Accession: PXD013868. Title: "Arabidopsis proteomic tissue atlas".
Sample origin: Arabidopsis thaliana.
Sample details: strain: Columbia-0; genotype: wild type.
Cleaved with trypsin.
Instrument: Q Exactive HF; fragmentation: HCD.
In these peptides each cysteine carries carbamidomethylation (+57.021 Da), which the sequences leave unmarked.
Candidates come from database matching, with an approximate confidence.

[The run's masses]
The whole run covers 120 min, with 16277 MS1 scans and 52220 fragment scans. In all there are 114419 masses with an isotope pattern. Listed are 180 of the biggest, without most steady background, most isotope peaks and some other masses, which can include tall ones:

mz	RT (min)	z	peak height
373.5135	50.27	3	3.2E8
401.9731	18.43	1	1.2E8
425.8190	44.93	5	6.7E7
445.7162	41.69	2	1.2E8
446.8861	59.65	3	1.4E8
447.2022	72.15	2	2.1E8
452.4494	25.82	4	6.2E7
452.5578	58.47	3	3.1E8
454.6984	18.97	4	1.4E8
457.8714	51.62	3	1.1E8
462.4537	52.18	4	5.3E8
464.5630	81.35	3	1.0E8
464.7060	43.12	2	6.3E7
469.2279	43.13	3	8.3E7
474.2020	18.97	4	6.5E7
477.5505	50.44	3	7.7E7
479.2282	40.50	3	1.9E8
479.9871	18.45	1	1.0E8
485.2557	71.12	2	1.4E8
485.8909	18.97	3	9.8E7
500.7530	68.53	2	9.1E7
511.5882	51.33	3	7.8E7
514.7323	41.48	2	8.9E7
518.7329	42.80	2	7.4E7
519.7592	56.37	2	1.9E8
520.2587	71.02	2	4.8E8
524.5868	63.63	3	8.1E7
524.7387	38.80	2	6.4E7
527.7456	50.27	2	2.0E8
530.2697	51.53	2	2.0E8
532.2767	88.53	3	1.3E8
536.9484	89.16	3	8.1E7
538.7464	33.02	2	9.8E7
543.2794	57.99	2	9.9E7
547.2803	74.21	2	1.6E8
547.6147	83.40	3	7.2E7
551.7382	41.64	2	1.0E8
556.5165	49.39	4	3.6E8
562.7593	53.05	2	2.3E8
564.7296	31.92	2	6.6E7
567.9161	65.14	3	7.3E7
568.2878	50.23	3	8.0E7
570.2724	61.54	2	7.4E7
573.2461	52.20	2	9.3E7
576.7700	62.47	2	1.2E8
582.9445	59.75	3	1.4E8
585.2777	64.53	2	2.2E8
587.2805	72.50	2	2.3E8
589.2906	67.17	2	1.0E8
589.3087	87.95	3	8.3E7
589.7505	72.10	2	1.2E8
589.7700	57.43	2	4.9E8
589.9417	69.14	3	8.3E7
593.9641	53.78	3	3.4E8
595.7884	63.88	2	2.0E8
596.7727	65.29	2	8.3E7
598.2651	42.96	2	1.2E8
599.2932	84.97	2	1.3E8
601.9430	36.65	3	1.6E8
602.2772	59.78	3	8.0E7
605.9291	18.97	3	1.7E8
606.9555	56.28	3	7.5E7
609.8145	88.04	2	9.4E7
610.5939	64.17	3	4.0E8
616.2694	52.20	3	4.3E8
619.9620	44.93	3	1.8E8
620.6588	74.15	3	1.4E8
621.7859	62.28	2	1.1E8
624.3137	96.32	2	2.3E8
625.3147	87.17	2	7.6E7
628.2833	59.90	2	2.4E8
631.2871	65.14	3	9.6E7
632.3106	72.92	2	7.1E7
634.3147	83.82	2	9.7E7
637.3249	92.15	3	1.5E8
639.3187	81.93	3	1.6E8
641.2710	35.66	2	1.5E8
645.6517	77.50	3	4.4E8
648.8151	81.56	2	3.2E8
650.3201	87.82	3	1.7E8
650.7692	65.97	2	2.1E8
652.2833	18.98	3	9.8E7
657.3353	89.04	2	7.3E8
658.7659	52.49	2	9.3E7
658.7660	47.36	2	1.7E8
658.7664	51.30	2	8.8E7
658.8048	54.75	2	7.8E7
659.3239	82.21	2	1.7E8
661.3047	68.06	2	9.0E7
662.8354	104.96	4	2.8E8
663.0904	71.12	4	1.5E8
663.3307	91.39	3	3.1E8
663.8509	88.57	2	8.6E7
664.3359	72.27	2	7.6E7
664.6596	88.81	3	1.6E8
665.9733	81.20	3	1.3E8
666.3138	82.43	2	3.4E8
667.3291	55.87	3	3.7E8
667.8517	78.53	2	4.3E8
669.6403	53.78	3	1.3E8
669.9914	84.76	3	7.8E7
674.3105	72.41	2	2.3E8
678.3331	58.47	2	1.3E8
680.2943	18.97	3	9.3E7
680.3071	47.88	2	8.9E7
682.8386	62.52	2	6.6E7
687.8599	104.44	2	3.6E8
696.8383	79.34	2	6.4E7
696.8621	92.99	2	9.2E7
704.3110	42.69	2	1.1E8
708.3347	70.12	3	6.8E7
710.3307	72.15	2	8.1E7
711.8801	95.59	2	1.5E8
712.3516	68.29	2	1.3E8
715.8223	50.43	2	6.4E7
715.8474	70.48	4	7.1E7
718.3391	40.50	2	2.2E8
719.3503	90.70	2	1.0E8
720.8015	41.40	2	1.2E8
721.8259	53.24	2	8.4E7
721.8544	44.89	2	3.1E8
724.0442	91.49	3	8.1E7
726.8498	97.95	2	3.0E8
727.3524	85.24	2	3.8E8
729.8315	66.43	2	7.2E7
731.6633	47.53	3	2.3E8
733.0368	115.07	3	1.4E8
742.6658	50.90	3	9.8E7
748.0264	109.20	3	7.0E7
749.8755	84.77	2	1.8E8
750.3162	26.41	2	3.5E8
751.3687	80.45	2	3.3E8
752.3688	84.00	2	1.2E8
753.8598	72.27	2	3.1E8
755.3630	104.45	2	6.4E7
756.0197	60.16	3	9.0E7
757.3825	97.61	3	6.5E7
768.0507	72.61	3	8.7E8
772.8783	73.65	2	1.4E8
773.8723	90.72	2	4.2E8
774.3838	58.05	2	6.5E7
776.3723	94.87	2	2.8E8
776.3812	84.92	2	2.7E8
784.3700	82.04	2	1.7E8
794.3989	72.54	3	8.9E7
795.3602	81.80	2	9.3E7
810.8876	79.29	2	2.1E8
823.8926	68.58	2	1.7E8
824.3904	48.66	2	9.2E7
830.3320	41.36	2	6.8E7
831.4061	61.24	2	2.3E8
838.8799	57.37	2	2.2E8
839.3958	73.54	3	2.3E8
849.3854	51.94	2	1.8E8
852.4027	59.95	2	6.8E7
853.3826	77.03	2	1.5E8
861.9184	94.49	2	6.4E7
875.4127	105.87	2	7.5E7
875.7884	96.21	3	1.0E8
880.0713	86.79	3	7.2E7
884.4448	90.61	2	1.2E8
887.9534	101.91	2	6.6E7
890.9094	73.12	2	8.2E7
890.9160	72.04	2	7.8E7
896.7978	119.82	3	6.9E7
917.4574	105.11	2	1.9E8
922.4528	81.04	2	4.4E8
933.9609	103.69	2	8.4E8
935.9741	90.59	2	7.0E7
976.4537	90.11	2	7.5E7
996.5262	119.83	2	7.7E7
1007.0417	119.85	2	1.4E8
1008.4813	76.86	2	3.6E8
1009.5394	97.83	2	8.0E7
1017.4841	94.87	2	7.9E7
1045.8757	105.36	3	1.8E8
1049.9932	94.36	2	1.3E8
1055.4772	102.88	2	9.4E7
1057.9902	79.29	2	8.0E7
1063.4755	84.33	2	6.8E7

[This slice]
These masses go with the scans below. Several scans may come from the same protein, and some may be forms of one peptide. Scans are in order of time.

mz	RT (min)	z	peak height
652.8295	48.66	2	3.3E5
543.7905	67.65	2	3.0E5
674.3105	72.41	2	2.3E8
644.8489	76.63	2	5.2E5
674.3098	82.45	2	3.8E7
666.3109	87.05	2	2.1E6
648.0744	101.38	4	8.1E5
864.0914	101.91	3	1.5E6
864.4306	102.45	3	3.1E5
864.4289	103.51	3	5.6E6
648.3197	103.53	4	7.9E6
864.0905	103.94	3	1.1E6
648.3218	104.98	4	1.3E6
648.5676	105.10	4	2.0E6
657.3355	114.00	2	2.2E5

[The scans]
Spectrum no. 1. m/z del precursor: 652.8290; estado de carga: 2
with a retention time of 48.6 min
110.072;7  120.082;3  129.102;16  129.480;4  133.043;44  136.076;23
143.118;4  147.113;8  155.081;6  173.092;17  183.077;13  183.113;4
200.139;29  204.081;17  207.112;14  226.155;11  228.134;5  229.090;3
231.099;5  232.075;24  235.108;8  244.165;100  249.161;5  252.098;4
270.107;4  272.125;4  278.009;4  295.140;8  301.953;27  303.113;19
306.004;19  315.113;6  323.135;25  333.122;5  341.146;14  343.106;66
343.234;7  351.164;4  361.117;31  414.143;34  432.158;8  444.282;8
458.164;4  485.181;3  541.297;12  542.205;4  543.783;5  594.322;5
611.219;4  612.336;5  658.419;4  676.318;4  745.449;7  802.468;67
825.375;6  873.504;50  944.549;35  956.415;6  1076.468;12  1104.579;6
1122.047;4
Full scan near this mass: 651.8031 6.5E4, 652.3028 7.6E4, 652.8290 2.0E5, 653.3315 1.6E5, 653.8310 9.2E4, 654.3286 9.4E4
Fragment ions: y1-H2O 129.10, immonium C(cam) 133.04, y1 147.11, a2 173.09, b2-H2O 183.08, int(AC-CO) 204.08, y2-H2O 226.16, int(AC) 232.08, y2 244.17, int(ACA) 303.11, a3 333.12, b3-H2O 343.11, y3 343.23, b3 361.12, b4-H2O 414.14, b4 432.16, y4 444.28, b5-H2O 485.18, b6-H2O 542.21, y11-H2O++ 543.78, y6 658.42, y7 745.45, y8 802.47, y9 873.50, y10 944.55, y11 1104.58
Proposed peptide: EACAAGSTITVPK (99%)
From: Exopolygalacturonase clone GBGA483 (At3g07850, P49063)

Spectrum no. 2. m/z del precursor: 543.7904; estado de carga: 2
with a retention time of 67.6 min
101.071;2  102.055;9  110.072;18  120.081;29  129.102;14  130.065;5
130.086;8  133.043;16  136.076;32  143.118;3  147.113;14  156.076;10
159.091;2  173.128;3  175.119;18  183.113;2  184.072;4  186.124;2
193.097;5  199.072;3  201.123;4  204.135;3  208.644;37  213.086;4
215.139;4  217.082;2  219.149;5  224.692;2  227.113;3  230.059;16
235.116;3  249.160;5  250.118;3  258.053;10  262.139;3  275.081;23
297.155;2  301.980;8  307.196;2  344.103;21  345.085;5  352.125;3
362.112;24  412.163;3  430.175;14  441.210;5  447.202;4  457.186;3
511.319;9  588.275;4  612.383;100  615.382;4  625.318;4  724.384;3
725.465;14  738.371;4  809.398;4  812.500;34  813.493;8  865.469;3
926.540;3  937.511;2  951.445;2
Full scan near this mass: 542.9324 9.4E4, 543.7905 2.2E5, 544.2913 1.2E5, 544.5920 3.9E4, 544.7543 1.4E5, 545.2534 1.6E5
Fragment ions: a1 133.04, int(SL-CO) 173.13, y1 175.12, int(SL-H2O) 183.11, int(SL) 201.12, b2-NH3 258.05, b2 275.08, b3-H2O 344.10, b3-NH3 345.09, b3 362.11, b4-H2O 457.19, y5 612.38, y6 725.47, y7 812.50, y8 926.54
Proposed peptide: CNSLPINIR (99%)
From: Exopolygalacturonase clone GBGA483 (At3g07850, P49063)

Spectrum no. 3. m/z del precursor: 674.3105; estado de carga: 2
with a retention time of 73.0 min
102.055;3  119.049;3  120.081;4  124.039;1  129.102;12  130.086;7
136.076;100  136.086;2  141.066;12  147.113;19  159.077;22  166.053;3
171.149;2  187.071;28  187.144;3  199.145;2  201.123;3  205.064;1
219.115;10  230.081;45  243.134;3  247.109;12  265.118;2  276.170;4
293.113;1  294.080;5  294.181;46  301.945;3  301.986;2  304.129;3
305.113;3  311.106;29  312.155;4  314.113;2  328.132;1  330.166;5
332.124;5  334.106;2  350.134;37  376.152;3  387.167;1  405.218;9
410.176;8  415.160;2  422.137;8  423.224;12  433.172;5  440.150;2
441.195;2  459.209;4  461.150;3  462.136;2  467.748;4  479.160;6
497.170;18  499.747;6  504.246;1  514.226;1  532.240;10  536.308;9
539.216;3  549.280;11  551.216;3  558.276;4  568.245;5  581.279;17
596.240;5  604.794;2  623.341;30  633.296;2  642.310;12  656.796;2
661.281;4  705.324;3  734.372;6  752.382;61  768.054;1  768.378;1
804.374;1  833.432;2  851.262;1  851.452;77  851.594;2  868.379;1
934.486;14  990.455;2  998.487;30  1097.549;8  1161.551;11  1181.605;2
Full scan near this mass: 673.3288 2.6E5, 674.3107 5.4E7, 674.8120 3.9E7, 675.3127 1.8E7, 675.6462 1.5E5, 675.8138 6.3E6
Fragment ions: immonium E 102.06, immonium F 120.08, y1-H2O 129.10, y1-NH3 130.09, immonium Y 136.08, y1 147.11, a2 159.08, b2 187.07, int(SL) 201.12, int(M[+15.9949]V-CO) 219.12, int(LE) 243.13, int(M[+15.9949]V) 247.11, int(EY-CO) 265.12, y2-H2O 276.17, int(EY) 293.11, y2 294.18, int(YM[+15.9949]) 311.11, int(ESL-H2O) 312.16, int(ESL) 330.17, b3-H2O 332.12, b3 350.13, int(M[+15.9949]VE) 376.15, y3-H2O 405.22, int(YM[+15.9949]V) 410.18, int(EYM[+15.9949]-H2O) 422.14, y3 423.22, b4-CH4SO 433.17, int(EYM[+15.9949]) 440.15, int(ESLE) 459.21, y8-CH4SO++ 467.75, b4-H2O 479.16, b4 497.17, y8++ 499.75, b5-CH4SO 532.24, y4 536.31, int(EYM[+15.9949]V) 539.22, y9-CH4SO++ 549.28, a5 568.25, y9++ 581.28, b5 596.24, y5 623.34, parent-CH4SO++ 642.31, b6-CH4SO 661.28, y6-H2O 734.37, y6 752.38, y7 851.45, y8-CH4SO 934.49, y8 998.49, y9-CH4SO 1097.55, y9 1161.55
Proposed peptide: GEYM[+15.9949]VESLEFK (99%)
From: Exopolygalacturonase clone GBGA483 (At3g07850, P49063)

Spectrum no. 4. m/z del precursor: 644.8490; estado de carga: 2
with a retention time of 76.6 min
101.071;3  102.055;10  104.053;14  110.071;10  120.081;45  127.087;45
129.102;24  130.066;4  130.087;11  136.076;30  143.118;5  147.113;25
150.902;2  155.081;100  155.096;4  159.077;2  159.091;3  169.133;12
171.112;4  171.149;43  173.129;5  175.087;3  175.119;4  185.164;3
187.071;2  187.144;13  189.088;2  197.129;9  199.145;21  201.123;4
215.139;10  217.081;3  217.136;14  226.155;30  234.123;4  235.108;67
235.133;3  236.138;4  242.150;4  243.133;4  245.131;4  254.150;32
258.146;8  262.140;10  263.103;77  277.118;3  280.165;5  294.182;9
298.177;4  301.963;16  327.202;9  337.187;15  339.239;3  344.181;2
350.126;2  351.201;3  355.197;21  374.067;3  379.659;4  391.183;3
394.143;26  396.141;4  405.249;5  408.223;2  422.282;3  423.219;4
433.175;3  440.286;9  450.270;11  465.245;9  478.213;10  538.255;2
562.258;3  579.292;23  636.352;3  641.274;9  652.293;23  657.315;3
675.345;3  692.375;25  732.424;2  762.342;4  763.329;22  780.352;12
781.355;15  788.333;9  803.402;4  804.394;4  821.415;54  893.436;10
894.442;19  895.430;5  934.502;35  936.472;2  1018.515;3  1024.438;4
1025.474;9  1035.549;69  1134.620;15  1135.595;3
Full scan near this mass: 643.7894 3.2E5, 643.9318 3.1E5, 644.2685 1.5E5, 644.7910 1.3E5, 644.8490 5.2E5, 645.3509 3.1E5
Fragment ions: immonium E 102.06, immonium F 120.08, a2 127.09, y1-H2O 129.10, y1-NH3 130.09, y1 147.11, b2 155.08, int(PV-CO) 169.13, int(VT-CO) 173.13, int(TL-CO) 187.14, int(PV) 197.13, int(VT) 201.12, int(TL) 215.14, a3 226.16, b3-H2O 236.14, int(LE) 243.13, b3 254.15, int(PVT-H2O) 280.17, y2 294.18, int(PVT) 298.18, a4 327.20, b4-H2O 337.19, int(TLE) 344.18, b4 355.20, y3 408.22, b5-H2O 450.27, y4 465.25, y5-NH3 562.26, y5 579.29, y6-NH3 675.35, y6 692.38, y7-H2O 803.40, y7-NH3 804.39, y7 821.42, y8 934.50, y9-NH3 1018.52, y9 1035.55, y10 1134.62
Proposed peptide: GPVTLELNGNFK (99%)
From: Exopolygalacturonase clone GBGA483 (At3g07850, P49063)

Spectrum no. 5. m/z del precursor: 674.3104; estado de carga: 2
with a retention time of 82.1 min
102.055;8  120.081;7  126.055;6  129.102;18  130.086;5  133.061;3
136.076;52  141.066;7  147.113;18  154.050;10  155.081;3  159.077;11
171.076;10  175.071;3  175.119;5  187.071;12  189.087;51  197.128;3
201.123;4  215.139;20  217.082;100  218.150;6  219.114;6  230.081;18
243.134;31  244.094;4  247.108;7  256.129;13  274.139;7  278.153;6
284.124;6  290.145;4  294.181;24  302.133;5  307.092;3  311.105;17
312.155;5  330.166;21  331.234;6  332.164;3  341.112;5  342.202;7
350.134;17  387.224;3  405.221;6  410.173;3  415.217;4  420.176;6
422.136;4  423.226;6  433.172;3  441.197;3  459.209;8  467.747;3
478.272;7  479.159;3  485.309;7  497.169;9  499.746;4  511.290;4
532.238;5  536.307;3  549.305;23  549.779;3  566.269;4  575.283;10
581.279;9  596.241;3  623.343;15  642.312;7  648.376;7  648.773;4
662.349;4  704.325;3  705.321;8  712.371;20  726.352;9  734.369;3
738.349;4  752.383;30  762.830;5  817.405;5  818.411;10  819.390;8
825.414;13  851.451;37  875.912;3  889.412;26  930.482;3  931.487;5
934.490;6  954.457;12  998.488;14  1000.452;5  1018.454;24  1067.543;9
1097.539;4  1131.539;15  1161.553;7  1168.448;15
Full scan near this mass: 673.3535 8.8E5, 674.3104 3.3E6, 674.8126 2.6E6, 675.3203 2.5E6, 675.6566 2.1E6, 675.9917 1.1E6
The same precursor as scan 3, but 9 min later. Shared peaks include scan 3's y4, y5, y6, y7, y8, y8++, y9 and y9++.
Fragment ions: immonium E 102.06, immonium F 120.08, y1-H2O 129.10, y1-NH3 130.09, immonium Y 136.08, y1 147.11, a2 159.08, b2 187.07, y2 294.18, int(ESL-H2O) 312.16, int(ESL) 330.17, b3 350.13, int(YM[+15.9949]V) 410.17, y3 423.23, b4-CH4SO 433.17, int(ESLE) 459.21, y8-CH4SO++ 467.75, b4-H2O 479.16, b4 497.17, y8++ 499.75, b5-CH4SO 532.24, y4 536.31, y9++ 581.28, b5 596.24, y5 623.34, parent-CH4SO++ 642.31, y6-H2O 734.37, y6 752.38, y7 851.45, y8-CH4SO 934.49, y8 998.49, y9 1161.55
Proposed peptide: GEYM[+15.9949]VESLEFK (99%)
From: Exopolygalacturonase clone GBGA483 (At3g07850, P49063)
Probable second peptide in the scan: ATELILEGIDDR (2+, m/z 672.86): y1 175.12, y2 290.15, b3 302.13, b4 415.22, y5 575.28, y6 704.33, y7 817.41

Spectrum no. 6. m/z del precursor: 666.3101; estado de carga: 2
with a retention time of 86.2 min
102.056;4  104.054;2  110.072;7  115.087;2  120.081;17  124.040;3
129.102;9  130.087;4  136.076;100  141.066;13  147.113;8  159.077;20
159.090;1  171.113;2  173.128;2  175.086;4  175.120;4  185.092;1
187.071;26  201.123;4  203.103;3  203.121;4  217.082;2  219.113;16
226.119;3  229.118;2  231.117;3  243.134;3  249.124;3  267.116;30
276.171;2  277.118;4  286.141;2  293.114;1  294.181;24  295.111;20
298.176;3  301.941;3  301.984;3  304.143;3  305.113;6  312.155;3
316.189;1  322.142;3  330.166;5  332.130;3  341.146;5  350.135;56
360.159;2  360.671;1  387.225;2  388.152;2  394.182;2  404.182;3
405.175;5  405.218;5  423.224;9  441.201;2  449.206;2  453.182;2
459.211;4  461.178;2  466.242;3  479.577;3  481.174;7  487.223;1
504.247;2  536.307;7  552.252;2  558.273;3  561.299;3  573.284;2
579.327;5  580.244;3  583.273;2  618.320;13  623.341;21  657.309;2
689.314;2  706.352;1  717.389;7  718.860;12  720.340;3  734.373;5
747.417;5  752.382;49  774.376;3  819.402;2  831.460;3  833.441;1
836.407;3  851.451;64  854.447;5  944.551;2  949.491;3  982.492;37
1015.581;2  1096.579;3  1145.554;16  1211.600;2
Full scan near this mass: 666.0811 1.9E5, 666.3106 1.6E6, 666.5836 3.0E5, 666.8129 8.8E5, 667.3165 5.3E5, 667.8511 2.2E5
Compared with scan 5, this peptide measures about 16.00 Da lighter. The peaks in common include that scan's b3, y1, y2, y3, y4, y5, y6 and y7. Shifted by that mass, divided by the ion's charge: that scan's b4 to 481.17, b5 to 580.24, y8 to 982.49, y9 to 1145.55, y9++ to 573.28.
Fragment ions: immonium E 102.06, immonium M 104.05, immonium F 120.08, y1-H2O 129.10, y1-NH3 130.09, immonium Y 136.08, y1 147.11, a2 159.08, int(SL-CO) 173.13, b2 187.07, int(SL) 201.12, int(MV-CO) 203.12, int(ES) 217.08, int(VE) 229.12, int(MV) 231.12, int(LE) 243.13, int(EF-CO) 249.12, int(YM-CO) 267.12, y2-H2O 276.17, int(EF) 277.12, int(EY) 293.11, y2 294.18, int(YM) 295.11, int(ESL-H2O) 312.16, a3 322.14, int(ESL) 330.17, b3 350.14, int(MVE) 360.16, int(YMV) 394.18, y3-H2O 405.22, y3 423.22, a4 453.18, int(ESLE) 459.21, b4 481.17, y4 536.31, a5 552.25, y9++ 573.28, b5 580.24, y5 623.34, parent-H2O++ 657.31, y6-H2O 734.37, y6 752.38, y7-H2O 833.44, y7 851.45, y8 982.49, y9 1145.55
Proposed peptide: GEYMVESLEFK (90%)
From: Exopolygalacturonase clone GBGA483 (At3g07850, P49063)

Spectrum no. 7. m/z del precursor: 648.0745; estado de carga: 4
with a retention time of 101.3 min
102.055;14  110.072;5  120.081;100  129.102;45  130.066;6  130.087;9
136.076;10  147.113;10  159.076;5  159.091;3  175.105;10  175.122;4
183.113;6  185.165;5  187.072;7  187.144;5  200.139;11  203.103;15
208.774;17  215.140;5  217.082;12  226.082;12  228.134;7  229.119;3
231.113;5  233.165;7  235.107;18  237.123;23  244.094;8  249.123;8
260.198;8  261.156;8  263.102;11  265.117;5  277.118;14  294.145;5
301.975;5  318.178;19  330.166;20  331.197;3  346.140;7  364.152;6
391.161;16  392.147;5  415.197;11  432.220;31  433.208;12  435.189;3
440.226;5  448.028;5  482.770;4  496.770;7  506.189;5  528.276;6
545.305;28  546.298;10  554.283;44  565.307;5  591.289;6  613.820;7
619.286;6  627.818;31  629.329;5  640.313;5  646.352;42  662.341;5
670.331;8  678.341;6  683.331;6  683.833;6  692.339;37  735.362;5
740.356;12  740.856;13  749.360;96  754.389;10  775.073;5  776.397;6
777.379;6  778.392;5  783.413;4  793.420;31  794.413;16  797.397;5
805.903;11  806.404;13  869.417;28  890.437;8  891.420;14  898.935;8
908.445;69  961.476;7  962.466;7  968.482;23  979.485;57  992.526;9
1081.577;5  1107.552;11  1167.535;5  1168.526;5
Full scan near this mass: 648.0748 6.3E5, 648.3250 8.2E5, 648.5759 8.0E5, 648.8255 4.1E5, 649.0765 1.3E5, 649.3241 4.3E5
Fragment ions: immonium E 102.06, immonium H 110.07, immonium F 120.08, y1-H2O 129.10, y1-NH3 130.09, y1 147.11, int(AD-CO) 159.08, immonium W 159.09, a2 175.11, int(AD) 187.07, int(TL-CO) 187.14, int(NI-CO) 200.14, b2 203.10, int(TL) 215.14, int(EN-H2O) 226.08, int(NI) 228.13, int(ID) 229.12, int(FT-H2O) 231.11, int(DF-CO) 235.11, int(EN) 244.09, int(FT) 249.12, y2 261.16, int(DF) 263.10, int(FE) 277.12, y3 318.18, b3 331.20, int(DFT-H2O) 346.14, int(DFT) 364.15, int(FEN) 391.16, int(DFE) 392.15, y4-NH3 415.20, y4 432.22, int(ADFT) 435.19, b8++ 440.23, b9++ 496.77, int(DFEN) 506.19, y5-NH3 528.28, y5 545.31, b10++ 554.28, b5 565.31, b11++ 627.82, y6-NH3 629.33, y6 646.35, int(PHAGWI) 662.34, b12-H2O++ 683.33, b12-H2O++ 13C 683.83, b12++ 692.34, b13-H2O++ 740.36, b13-H2O++ 13C 740.86, b13++ 749.36, y7-NH3 776.40, y7 793.42, b14++ 805.90, b14++ 13C 806.40, y8-H2O 890.44, y8-NH3 891.42, b16++ 898.94, y8 908.45, y9-H2O 961.48, y9-NH3 962.47, y9 979.49, b9 992.53, b10 1107.55
Proposed peptide: TTKPHAGWIDFENIADFTLNGNK (50%); else TTKPHAGWIDFENLADFTLNGNK (50%)
These differ only by I and L, which have the same mass.
From: Exopolygalacturonase clone GBGA483 (At3g07850, P49063)

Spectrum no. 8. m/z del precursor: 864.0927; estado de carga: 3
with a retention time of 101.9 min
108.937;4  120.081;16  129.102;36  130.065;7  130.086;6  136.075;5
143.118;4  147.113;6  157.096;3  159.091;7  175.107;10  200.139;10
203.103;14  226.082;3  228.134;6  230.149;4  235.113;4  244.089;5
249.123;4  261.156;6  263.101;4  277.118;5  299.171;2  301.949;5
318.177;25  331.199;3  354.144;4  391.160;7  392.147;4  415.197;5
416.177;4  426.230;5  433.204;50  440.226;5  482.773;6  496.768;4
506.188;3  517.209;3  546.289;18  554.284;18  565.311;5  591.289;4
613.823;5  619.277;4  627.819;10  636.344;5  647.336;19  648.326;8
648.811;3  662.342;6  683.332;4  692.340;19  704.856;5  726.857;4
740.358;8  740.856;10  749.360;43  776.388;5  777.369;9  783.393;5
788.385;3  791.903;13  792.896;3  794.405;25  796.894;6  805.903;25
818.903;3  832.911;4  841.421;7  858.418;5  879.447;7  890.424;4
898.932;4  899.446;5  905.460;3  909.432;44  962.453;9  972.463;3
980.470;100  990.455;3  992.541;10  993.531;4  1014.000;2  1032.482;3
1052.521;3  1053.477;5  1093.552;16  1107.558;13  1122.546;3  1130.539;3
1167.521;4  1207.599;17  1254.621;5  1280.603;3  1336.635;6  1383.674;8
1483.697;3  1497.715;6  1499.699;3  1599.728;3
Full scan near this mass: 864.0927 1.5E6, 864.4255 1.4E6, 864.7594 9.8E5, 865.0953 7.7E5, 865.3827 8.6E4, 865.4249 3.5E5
Fragment ions: immonium F 120.08, y1-H2O 129.10, y1-NH3 130.09, y1 147.11, b3-H2O++ 157.10, immonium W 159.09, a2 175.11, int(NI-CO) 200.14, b2 203.10, int(NI) 228.13, int(TK) 230.15, int(FT) 249.12, y2 261.16, int(DF) 263.10, int(FE) 277.12, int(NIA) 299.17, y3 318.18, b3 331.20, int(FEN) 391.16, int(DFE) 392.15, int(WID) 415.20, y4-NH3 416.18, y4 433.20, b8++ 440.23, b9++ 496.77, int(DFEN) 506.19, y5 546.29, b10++ 554.28, b5 565.31, b11++ 627.82, b6 636.34, y6 647.34, int(PHAGWI) 662.34, b12-H2O++ 683.33, b12++ 692.34, b13-H2O++ 740.36, b13-H2O++ 13C 740.86, b13++ 749.36, y7-H2O 776.39, y7 794.41, b14-H2O++ 796.89, b14++ 805.90, b15-NH3++ 832.91, b15++ 841.42, parent-NH3+++ 858.42, b8 879.45, b16-NH3++ 890.42, b16++ 898.93, y8 909.43, y9-H2O 962.45, b17++ 972.46, y9 980.47, b9 992.54, y10 1093.55, b10 1107.56, y20++ 1130.54, y11 1207.60, b11 1254.62, y12 1336.64, b12 1383.67, y13 1483.70, b13 1497.72
Proposed peptide: TTKPHAGWIDFENIADFTLN[+0.9840]GNK (60%); else TTKPHAGWIDFENLADFTLN[+0.9840]GNK (35%)
These differ only by I and L, which have the same mass.
From: Exopolygalacturonase clone GBGA483 (At3g07850, P49063)

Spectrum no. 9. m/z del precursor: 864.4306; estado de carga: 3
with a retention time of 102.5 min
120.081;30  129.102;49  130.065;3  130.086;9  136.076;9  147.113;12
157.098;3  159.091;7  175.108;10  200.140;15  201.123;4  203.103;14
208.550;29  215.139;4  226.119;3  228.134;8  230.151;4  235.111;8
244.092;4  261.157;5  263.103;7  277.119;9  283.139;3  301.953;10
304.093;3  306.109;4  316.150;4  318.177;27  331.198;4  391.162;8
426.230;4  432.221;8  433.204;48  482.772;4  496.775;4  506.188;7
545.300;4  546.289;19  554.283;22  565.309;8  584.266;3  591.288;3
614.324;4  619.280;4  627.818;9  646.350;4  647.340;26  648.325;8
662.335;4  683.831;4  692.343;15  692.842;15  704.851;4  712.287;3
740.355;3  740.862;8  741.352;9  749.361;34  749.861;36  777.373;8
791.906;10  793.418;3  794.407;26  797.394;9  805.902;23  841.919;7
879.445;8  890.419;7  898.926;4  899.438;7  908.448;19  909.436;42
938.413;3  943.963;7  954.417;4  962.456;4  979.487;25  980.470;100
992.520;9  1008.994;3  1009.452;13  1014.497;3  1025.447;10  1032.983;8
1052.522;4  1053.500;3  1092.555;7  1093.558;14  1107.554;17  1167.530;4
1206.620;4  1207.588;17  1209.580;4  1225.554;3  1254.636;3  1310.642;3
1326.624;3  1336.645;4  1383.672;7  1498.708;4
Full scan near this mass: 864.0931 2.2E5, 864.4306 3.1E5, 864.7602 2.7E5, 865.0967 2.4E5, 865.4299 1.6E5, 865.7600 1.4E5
Fragment ions: immonium F 120.08, y1-H2O 129.10, y1-NH3 130.09, y1 147.11, b3-H2O++ 157.10, immonium W 159.09, a2 175.11, int(NI-CO) 200.14, b2 203.10, int(TL) 215.14, int(NI) 228.13, int(TK) 230.15, int(EN) 244.09, y2 261.16, int(DF) 263.10, int(FE) 277.12, y3 318.18, b3 331.20, int(FEN) 391.16, y4 433.20, b9++ 496.78, int(DFEN) 506.19, y5 546.29, b10++ 554.28, b5 565.31, b11++ 627.82, y6 647.34, b12-NH3++ 683.83, b12++ 692.34, b12++ 13C 692.84, b13-H2O++ 740.36, b13-H2O++ 13C 740.86, b13++ 749.36, b13++ 13C 749.86, y7-NH3 777.37, y7 794.41, b14-NH3++ 797.39, b14++ 805.90, b8 879.45, b16-NH3++ 890.42, b16++ 898.93, y8 909.44, y9-H2O 962.46, y9 980.47, b9 992.52, y10 1093.56, b10 1107.55, y11 1207.59, b11 1254.64, y12 1336.65, b12 1383.67
Proposed peptide: TTKPHAGWIDFENIADFTLN[+0.9840]GNK via the M+1 peak (90%)
From: Exopolygalacturonase clone GBGA483 (At3g07850, P49063)

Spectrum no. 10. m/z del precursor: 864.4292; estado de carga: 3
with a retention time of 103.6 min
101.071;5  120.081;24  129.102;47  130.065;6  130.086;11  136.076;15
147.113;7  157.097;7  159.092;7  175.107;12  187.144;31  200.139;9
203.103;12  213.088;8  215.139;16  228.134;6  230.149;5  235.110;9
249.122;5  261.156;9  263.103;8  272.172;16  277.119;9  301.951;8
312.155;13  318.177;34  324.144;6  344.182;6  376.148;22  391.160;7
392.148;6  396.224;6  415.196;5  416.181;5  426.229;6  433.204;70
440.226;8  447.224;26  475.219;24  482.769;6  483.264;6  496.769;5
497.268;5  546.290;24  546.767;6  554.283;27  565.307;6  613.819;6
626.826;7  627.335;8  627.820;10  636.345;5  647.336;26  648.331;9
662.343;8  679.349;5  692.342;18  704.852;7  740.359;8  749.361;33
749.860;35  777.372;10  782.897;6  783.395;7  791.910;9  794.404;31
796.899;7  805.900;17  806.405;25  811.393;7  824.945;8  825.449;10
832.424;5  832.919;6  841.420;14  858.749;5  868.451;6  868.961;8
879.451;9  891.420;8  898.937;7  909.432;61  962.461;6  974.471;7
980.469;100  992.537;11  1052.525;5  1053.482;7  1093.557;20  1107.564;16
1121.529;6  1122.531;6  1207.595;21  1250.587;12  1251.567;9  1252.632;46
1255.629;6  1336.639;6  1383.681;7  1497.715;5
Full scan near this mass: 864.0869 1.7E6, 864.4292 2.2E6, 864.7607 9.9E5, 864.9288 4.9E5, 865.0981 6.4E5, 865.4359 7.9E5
Fragment ions: immonium F 120.08, y1-H2O 129.10, y1-NH3 130.09, y1 147.11, b3-H2O++ 157.10, immonium W 159.09, a2 175.11, int(TL-CO) 187.14, int(NI-CO) 200.14, b2 203.10, int(TL) 215.14, int(NI) 228.13, int(TK) 230.15, int(FT) 249.12, y2 261.16, int(DF) 263.10, int(FE) 277.12, y3 318.18, int(FEN) 391.16, int(DFE) 392.15, y4-H2O 415.20, y4-NH3 416.18, y4 433.20, b8++ 440.23, int(IADF) 447.22, b9++ 496.77, b9++ 13C 497.27, y5 546.29, b10++ 554.28, b5 565.31, b11++ 627.82, b6 636.35, y6 647.34, int(PHAGWI) 662.34, b12++ 692.34, b13-H2O++ 740.36, b13++ 749.36, b13++ 13C 749.86, y7-NH3 777.37, y7 794.40, b14-H2O++ 796.90, b14++ 805.90, b14++ 13C 806.41, b15-H2O++ 832.42, b15-H2O++ 13C 832.92, b15++ 841.42, b8 879.45, y8-H2O 891.42, b16++ 898.94, y8 909.43, y9-H2O 962.46, y9 980.47, b9 992.54, y10 1093.56, b10 1107.56, y20-H2O++ 1121.53, y11 1207.60, y12 1336.64, b12 1383.68, b13 1497.72
Proposed peptide: TTKPHAGWIDFENIADFTLN[+0.9840]GNK via the M+1 peak (90%)
From: Exopolygalacturonase clone GBGA483 (At3g07850, P49063)

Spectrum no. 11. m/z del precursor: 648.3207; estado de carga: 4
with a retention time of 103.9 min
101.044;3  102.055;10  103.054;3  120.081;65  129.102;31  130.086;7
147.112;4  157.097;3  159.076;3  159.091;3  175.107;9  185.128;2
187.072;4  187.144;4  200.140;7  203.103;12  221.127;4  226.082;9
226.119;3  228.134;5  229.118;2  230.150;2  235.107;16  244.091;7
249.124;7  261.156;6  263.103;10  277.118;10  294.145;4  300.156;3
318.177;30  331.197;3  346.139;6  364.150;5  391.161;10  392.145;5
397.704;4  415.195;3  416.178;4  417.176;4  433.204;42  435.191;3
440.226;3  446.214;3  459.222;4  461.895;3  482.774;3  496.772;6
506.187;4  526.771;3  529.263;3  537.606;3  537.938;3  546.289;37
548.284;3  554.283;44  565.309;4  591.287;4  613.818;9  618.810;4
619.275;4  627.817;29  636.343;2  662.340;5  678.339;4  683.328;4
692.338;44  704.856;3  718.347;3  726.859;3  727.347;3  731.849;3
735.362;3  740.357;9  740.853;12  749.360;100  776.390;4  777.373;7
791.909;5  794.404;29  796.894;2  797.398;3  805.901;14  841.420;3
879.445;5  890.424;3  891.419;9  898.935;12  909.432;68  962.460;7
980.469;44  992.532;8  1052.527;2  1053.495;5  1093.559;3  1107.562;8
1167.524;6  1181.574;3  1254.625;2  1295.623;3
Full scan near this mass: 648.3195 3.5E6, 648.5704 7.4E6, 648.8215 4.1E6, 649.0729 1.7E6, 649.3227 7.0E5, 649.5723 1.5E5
Fragment ions: immonium E 102.06, immonium F 120.08, y1-H2O 129.10, y1-NH3 130.09, y1 147.11, b3-H2O++ 157.10, int(AD-CO) 159.08, immonium W 159.09, a2 175.11, int(IA) 185.13, int(AD) 187.07, int(NI-CO) 200.14, b2 203.10, int(FT-CO) 221.13, int(EN-H2O) 226.08, int(NI) 228.13, int(ID) 229.12, int(TK) 230.15, int(DF-CO) 235.11, int(EN) 244.09, int(FT) 249.12, y2 261.16, int(DF) 263.10, int(FE) 277.12, int(IAD) 300.16, y3 318.18, b3 331.20, int(DFT-H2O) 346.14, int(DFT) 364.15, int(FEN) 391.16, int(DFE) 392.15, y7++ 397.70, y4-H2O 415.20, y4-NH3 416.18, y4 433.20, b8++ 440.23, y8-H2O++ 446.21, b12+++ 461.90, b9++ 496.77, int(DFEN) 506.19, y5-NH3 529.26, b14+++ 537.61, b14+++ 13C 537.94, y5 546.29, b5-NH3 548.28, b10++ 554.28, b5 565.31, b11-H2O++ 618.81, b11++ 627.82, b6 636.34, int(PHAGWI) 662.34, b12-H2O++ 683.33, b12++ 692.34, b13-H2O++ 740.36, b13-NH3++ 740.85, b13++ 749.36, y7-H2O 776.39, b21+++ 777.37, y7 794.40, b14-H2O++ 796.89, b14-H2O++ 13C 797.40, b14++ 805.90, b15++ 841.42, b8 879.45, b16-NH3++ 890.42, y8-H2O 891.42, b16++ 898.94, y8 909.43, y9-H2O 962.46, y9 980.47, b9 992.53, y10 1093.56, b10 1107.56, b11 1254.63, parent++ 1295.62
Proposed peptide: TTKPHAGWIDFENIADFTLN[+0.9840]GNK (60%); else TTKPHAGWIDFENLADFTLN[+0.9840]GNK (35%)
These differ only by I and L, which have the same mass.
From: Exopolygalacturonase clone GBGA483 (At3g07850, P49063)

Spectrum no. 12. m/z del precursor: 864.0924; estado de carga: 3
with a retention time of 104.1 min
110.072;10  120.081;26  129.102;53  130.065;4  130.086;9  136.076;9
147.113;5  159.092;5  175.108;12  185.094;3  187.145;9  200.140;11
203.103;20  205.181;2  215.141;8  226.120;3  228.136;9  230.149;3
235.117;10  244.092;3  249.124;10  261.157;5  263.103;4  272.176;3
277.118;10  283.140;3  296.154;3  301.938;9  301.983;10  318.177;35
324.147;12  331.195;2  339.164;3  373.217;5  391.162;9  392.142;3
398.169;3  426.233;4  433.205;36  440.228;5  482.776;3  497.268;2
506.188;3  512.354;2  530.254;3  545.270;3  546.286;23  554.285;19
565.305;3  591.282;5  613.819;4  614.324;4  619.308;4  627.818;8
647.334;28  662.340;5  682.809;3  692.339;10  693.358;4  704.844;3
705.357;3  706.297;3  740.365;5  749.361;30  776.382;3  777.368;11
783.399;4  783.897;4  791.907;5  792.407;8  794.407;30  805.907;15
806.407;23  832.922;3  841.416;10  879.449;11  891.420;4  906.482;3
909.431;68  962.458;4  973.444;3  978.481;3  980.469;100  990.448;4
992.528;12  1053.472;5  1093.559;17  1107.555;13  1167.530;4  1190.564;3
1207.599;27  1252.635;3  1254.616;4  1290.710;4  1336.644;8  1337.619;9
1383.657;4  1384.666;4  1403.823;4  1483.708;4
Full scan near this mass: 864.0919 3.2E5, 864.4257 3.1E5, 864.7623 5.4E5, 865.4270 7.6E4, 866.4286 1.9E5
Fragment ions: immonium H 110.07, immonium F 120.08, y1-H2O 129.10, y1-NH3 130.09, y1 147.11, immonium W 159.09, a2 175.11, b2-H2O 185.09, int(TL-CO) 187.15, int(NI-CO) 200.14, b2 203.10, int(TL) 215.14, int(NI) 228.14, int(TK) 230.15, int(EN) 244.09, int(FT) 249.12, y2 261.16, int(DF) 263.10, int(FE) 277.12, y3 318.18, b3 331.20, int(FEN) 391.16, y4 433.21, b8++ 440.23, int(DFEN) 506.19, b10-H2O++ 545.27, y5 546.29, b10++ 554.29, b5 565.31, b6-NH3 619.31, b11++ 627.82, y6 647.33, int(PHAGWI) 662.34, b12++ 692.34, b7 693.36, b13-H2O++ 740.37, b13++ 749.36, y7-H2O 776.38, y7-NH3 777.37, y7 794.41, b14++ 805.91, b14++ 13C 806.41, b15-NH3++ 832.92, b15++ 841.42, b8 879.45, y8-H2O 891.42, y8 909.43, y9-H2O 962.46, y9 980.47, b9 992.53, y10 1093.56, b10 1107.56, y11-NH3 1190.56, y11 1207.60, b11 1254.62, y12 1336.64, b12 1383.66, b12 13C 1384.67, y13 1483.71
Proposed peptide: TTKPHAGWIDFENIADFTLN[+0.9840]GNK (60%); else TTKPHAGWIDFENLADFTLN[+0.9840]GNK (35%)
These differ only by I and L, which have the same mass.
From: Exopolygalacturonase clone GBGA483 (At3g07850, P49063)

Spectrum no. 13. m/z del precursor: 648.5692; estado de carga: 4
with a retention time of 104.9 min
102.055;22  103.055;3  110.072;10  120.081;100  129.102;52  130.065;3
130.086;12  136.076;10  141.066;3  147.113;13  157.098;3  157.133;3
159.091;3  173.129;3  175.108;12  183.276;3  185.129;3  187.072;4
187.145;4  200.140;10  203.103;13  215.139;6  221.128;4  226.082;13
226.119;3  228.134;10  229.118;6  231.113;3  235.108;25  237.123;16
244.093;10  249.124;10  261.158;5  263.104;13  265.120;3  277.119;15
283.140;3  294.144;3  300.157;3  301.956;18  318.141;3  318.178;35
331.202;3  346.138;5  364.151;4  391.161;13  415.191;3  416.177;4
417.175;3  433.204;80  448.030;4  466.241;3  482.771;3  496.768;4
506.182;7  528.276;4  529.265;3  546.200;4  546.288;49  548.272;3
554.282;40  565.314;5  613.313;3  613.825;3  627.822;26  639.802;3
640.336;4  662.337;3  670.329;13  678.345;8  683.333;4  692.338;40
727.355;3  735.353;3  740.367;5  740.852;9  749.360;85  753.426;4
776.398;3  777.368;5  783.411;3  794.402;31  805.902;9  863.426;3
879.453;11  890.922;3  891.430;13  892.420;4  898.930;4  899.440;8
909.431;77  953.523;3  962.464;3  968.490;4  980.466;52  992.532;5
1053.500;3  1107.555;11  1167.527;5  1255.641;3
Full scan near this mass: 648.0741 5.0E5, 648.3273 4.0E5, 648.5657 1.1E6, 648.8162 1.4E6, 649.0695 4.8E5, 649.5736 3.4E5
Fragment ions: immonium E 102.06, immonium H 110.07, immonium F 120.08, y1-H2O 129.10, y1-NH3 130.09, y1 147.11, b3-H2O++ 157.10, int(IA-CO) 157.13, immonium W 159.09, a2 175.11, int(IA) 185.13, int(AD) 187.07, int(TL-CO) 187.15, int(NI-CO) 200.14, b2 203.10, int(TL) 215.14, int(FT-CO) 221.13, int(EN-H2O) 226.08, int(NI) 228.13, int(ID) 229.12, int(FT-H2O) 231.11, int(DF-CO) 235.11, int(EN) 244.09, int(FT) 249.12, y2 261.16, int(DF) 263.10, int(FE) 277.12, int(IAD) 300.16, y3 318.18, b3 331.20, int(DFT-H2O) 346.14, int(DFT) 364.15, int(FEN) 391.16, y4-H2O 415.19, y4-NH3 416.18, y4 433.20, b9++ 496.77, y5-NH3 529.27, y5 546.29, b10++ 554.28, b5 565.31, b11++ 627.82, int(PHAGWI) 662.34, b12-H2O++ 683.33, b12++ 692.34, b13-NH3++ 740.85, b13++ 749.36, y7-H2O 776.40, b21+++ 777.37, y7 794.40, b14++ 805.90, b8 879.45, y8-H2O 891.43, b16++ 898.93, b16++ 13C 899.44, y8 909.43, y9-H2O 962.46, y9 980.47, b9 992.53, b10 1107.56
Proposed peptide: TTKPHAGWIDFENIADFTLN[+0.9840]GNK via the M+1 peak (90%)
From: Exopolygalacturonase clone GBGA483 (At3g07850, P49063)

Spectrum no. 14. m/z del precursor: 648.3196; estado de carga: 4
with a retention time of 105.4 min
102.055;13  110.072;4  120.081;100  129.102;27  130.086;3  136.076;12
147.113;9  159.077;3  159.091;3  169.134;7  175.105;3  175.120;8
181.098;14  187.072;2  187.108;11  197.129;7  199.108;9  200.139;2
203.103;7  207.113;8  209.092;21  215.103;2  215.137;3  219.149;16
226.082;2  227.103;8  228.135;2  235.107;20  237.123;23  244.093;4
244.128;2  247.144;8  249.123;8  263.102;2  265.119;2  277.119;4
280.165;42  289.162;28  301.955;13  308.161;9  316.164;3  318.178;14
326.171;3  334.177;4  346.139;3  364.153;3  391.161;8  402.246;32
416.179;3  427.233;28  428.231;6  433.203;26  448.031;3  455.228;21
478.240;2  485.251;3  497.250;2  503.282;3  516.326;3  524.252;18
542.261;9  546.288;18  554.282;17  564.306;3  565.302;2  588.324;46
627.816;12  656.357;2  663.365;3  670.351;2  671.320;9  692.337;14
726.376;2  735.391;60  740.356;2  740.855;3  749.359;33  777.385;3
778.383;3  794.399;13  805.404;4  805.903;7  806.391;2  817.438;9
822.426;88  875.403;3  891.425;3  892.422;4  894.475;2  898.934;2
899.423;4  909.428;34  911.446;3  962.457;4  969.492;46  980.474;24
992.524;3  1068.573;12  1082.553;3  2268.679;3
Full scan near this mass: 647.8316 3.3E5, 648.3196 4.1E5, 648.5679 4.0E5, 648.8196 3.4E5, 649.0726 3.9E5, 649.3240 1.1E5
Fragment ions: immonium E 102.06, immonium H 110.07, immonium F 120.08, y1-H2O 129.10, y1-NH3 130.09, y1 147.11, immonium W 159.09, a2 175.11, b2 203.10, y2-NH3 244.13, y3 318.18, int(DFT-H2O) 346.14, int(DFT) 364.15, int(FEN) 391.16, y4-NH3 416.18, int(AGWI) 428.23, y4 433.20, y5 546.29, b10++ 554.28, b5 565.30, b11++ 627.82, b12++ 692.34, b13-H2O++ 740.36, b13-NH3++ 740.86, b13++ 749.36, b21+++ 777.39, y7 794.40, b14++ 805.90, y8-H2O 891.43, b16++ 898.93, y8 909.43, y9-H2O 962.46, y9 980.47, b9 992.52
Proposed peptide: TTKPHAGWIDFENIADFTLN[+0.9840]GNK (60%); else TTKPHAGWIDFENLADFTLN[+0.9840]GNK (35%)
These differ only by I and L, which have the same mass.
From: Exopolygalacturonase clone GBGA483 (At3g07850, P49063)

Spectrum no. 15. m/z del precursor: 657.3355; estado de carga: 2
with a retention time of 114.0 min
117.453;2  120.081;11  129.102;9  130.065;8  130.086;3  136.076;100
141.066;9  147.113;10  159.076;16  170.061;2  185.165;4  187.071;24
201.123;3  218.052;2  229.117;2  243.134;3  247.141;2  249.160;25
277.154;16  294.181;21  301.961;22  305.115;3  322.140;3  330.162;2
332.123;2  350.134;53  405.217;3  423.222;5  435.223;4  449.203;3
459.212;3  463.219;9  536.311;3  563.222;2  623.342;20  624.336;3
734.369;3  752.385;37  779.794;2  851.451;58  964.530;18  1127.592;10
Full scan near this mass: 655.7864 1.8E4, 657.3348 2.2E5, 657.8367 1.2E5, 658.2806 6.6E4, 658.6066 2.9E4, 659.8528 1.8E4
Fragment ions: immonium F 120.08, y1-H2O 129.10, y1-NH3 130.09, immonium Y 136.08, y1 147.11, a2 159.08, b2 187.07, int(SL) 201.12, int(VE) 229.12, int(LE) 243.13, y2-NH3 277.15, y2 294.18, a3 322.14, b3-H2O 332.12, b3 350.13, y3-H2O 405.22, y3 423.22, a4 435.22, int(ESLE) 459.21, b4 463.22, y4 536.31, y5 623.34, y6-H2O 734.37, y6 752.39, y7 851.45, y8 964.53, y9 1127.59
Proposed peptide: GEYLVESLEFK (99%)
From: a variant or close relative of Exopolygalacturonase clone GBGA483 (At3g07850, P49063)

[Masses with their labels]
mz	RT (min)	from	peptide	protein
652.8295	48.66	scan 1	EACAAGSTITVPK	At3g07850
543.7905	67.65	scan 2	CNSLPINIR	At3g07850
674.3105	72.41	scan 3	GEYM[+15.9949]VESLEFK	At3g07850
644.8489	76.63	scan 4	GPVTLELNGNFK	At3g07850
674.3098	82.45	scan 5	GEYM[+15.9949]VESLEFK	At3g07850
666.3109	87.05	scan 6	GEYMVESLEFK	At3g07850
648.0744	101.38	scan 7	TTKPHAGWIDFENIADFTLNGNK (I or L uncertain)	At3g07850
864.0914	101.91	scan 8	TTKPHAGWIDFENIADFTLN[+0.9840]GNK (I or L uncertain)	At3g07850
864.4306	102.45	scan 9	TTKPHAGWIDFENIADFTLN[+0.9840]GNK via the M+1 peak	At3g07850
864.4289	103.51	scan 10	TTKPHAGWIDFENIADFTLN[+0.9840]GNK via the M+1 peak	At3g07850
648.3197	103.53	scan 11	TTKPHAGWIDFENIADFTLN[+0.9840]GNK (I or L uncertain)	At3g07850
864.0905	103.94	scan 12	TTKPHAGWIDFENIADFTLN[+0.9840]GNK (I or L uncertain)	At3g07850
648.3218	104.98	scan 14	TTKPHAGWIDFENIADFTLN[+0.9840]GNK (I or L uncertain)	At3g07850
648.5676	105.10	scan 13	TTKPHAGWIDFENIADFTLN[+0.9840]GNK via the M+1 peak	At3g07850
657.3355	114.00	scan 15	GEYLVESLEFK	a variant or close relative of At3g07850

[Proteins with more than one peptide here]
- Scans 1, 2, 3, 4, 5, 6, 7, 8, 9, 10, 11, 12, 13, 14 and 15: 6 peptides of Exopolygalacturonase clone GBGA483 (At3g07850, P49063) or of its close relatives.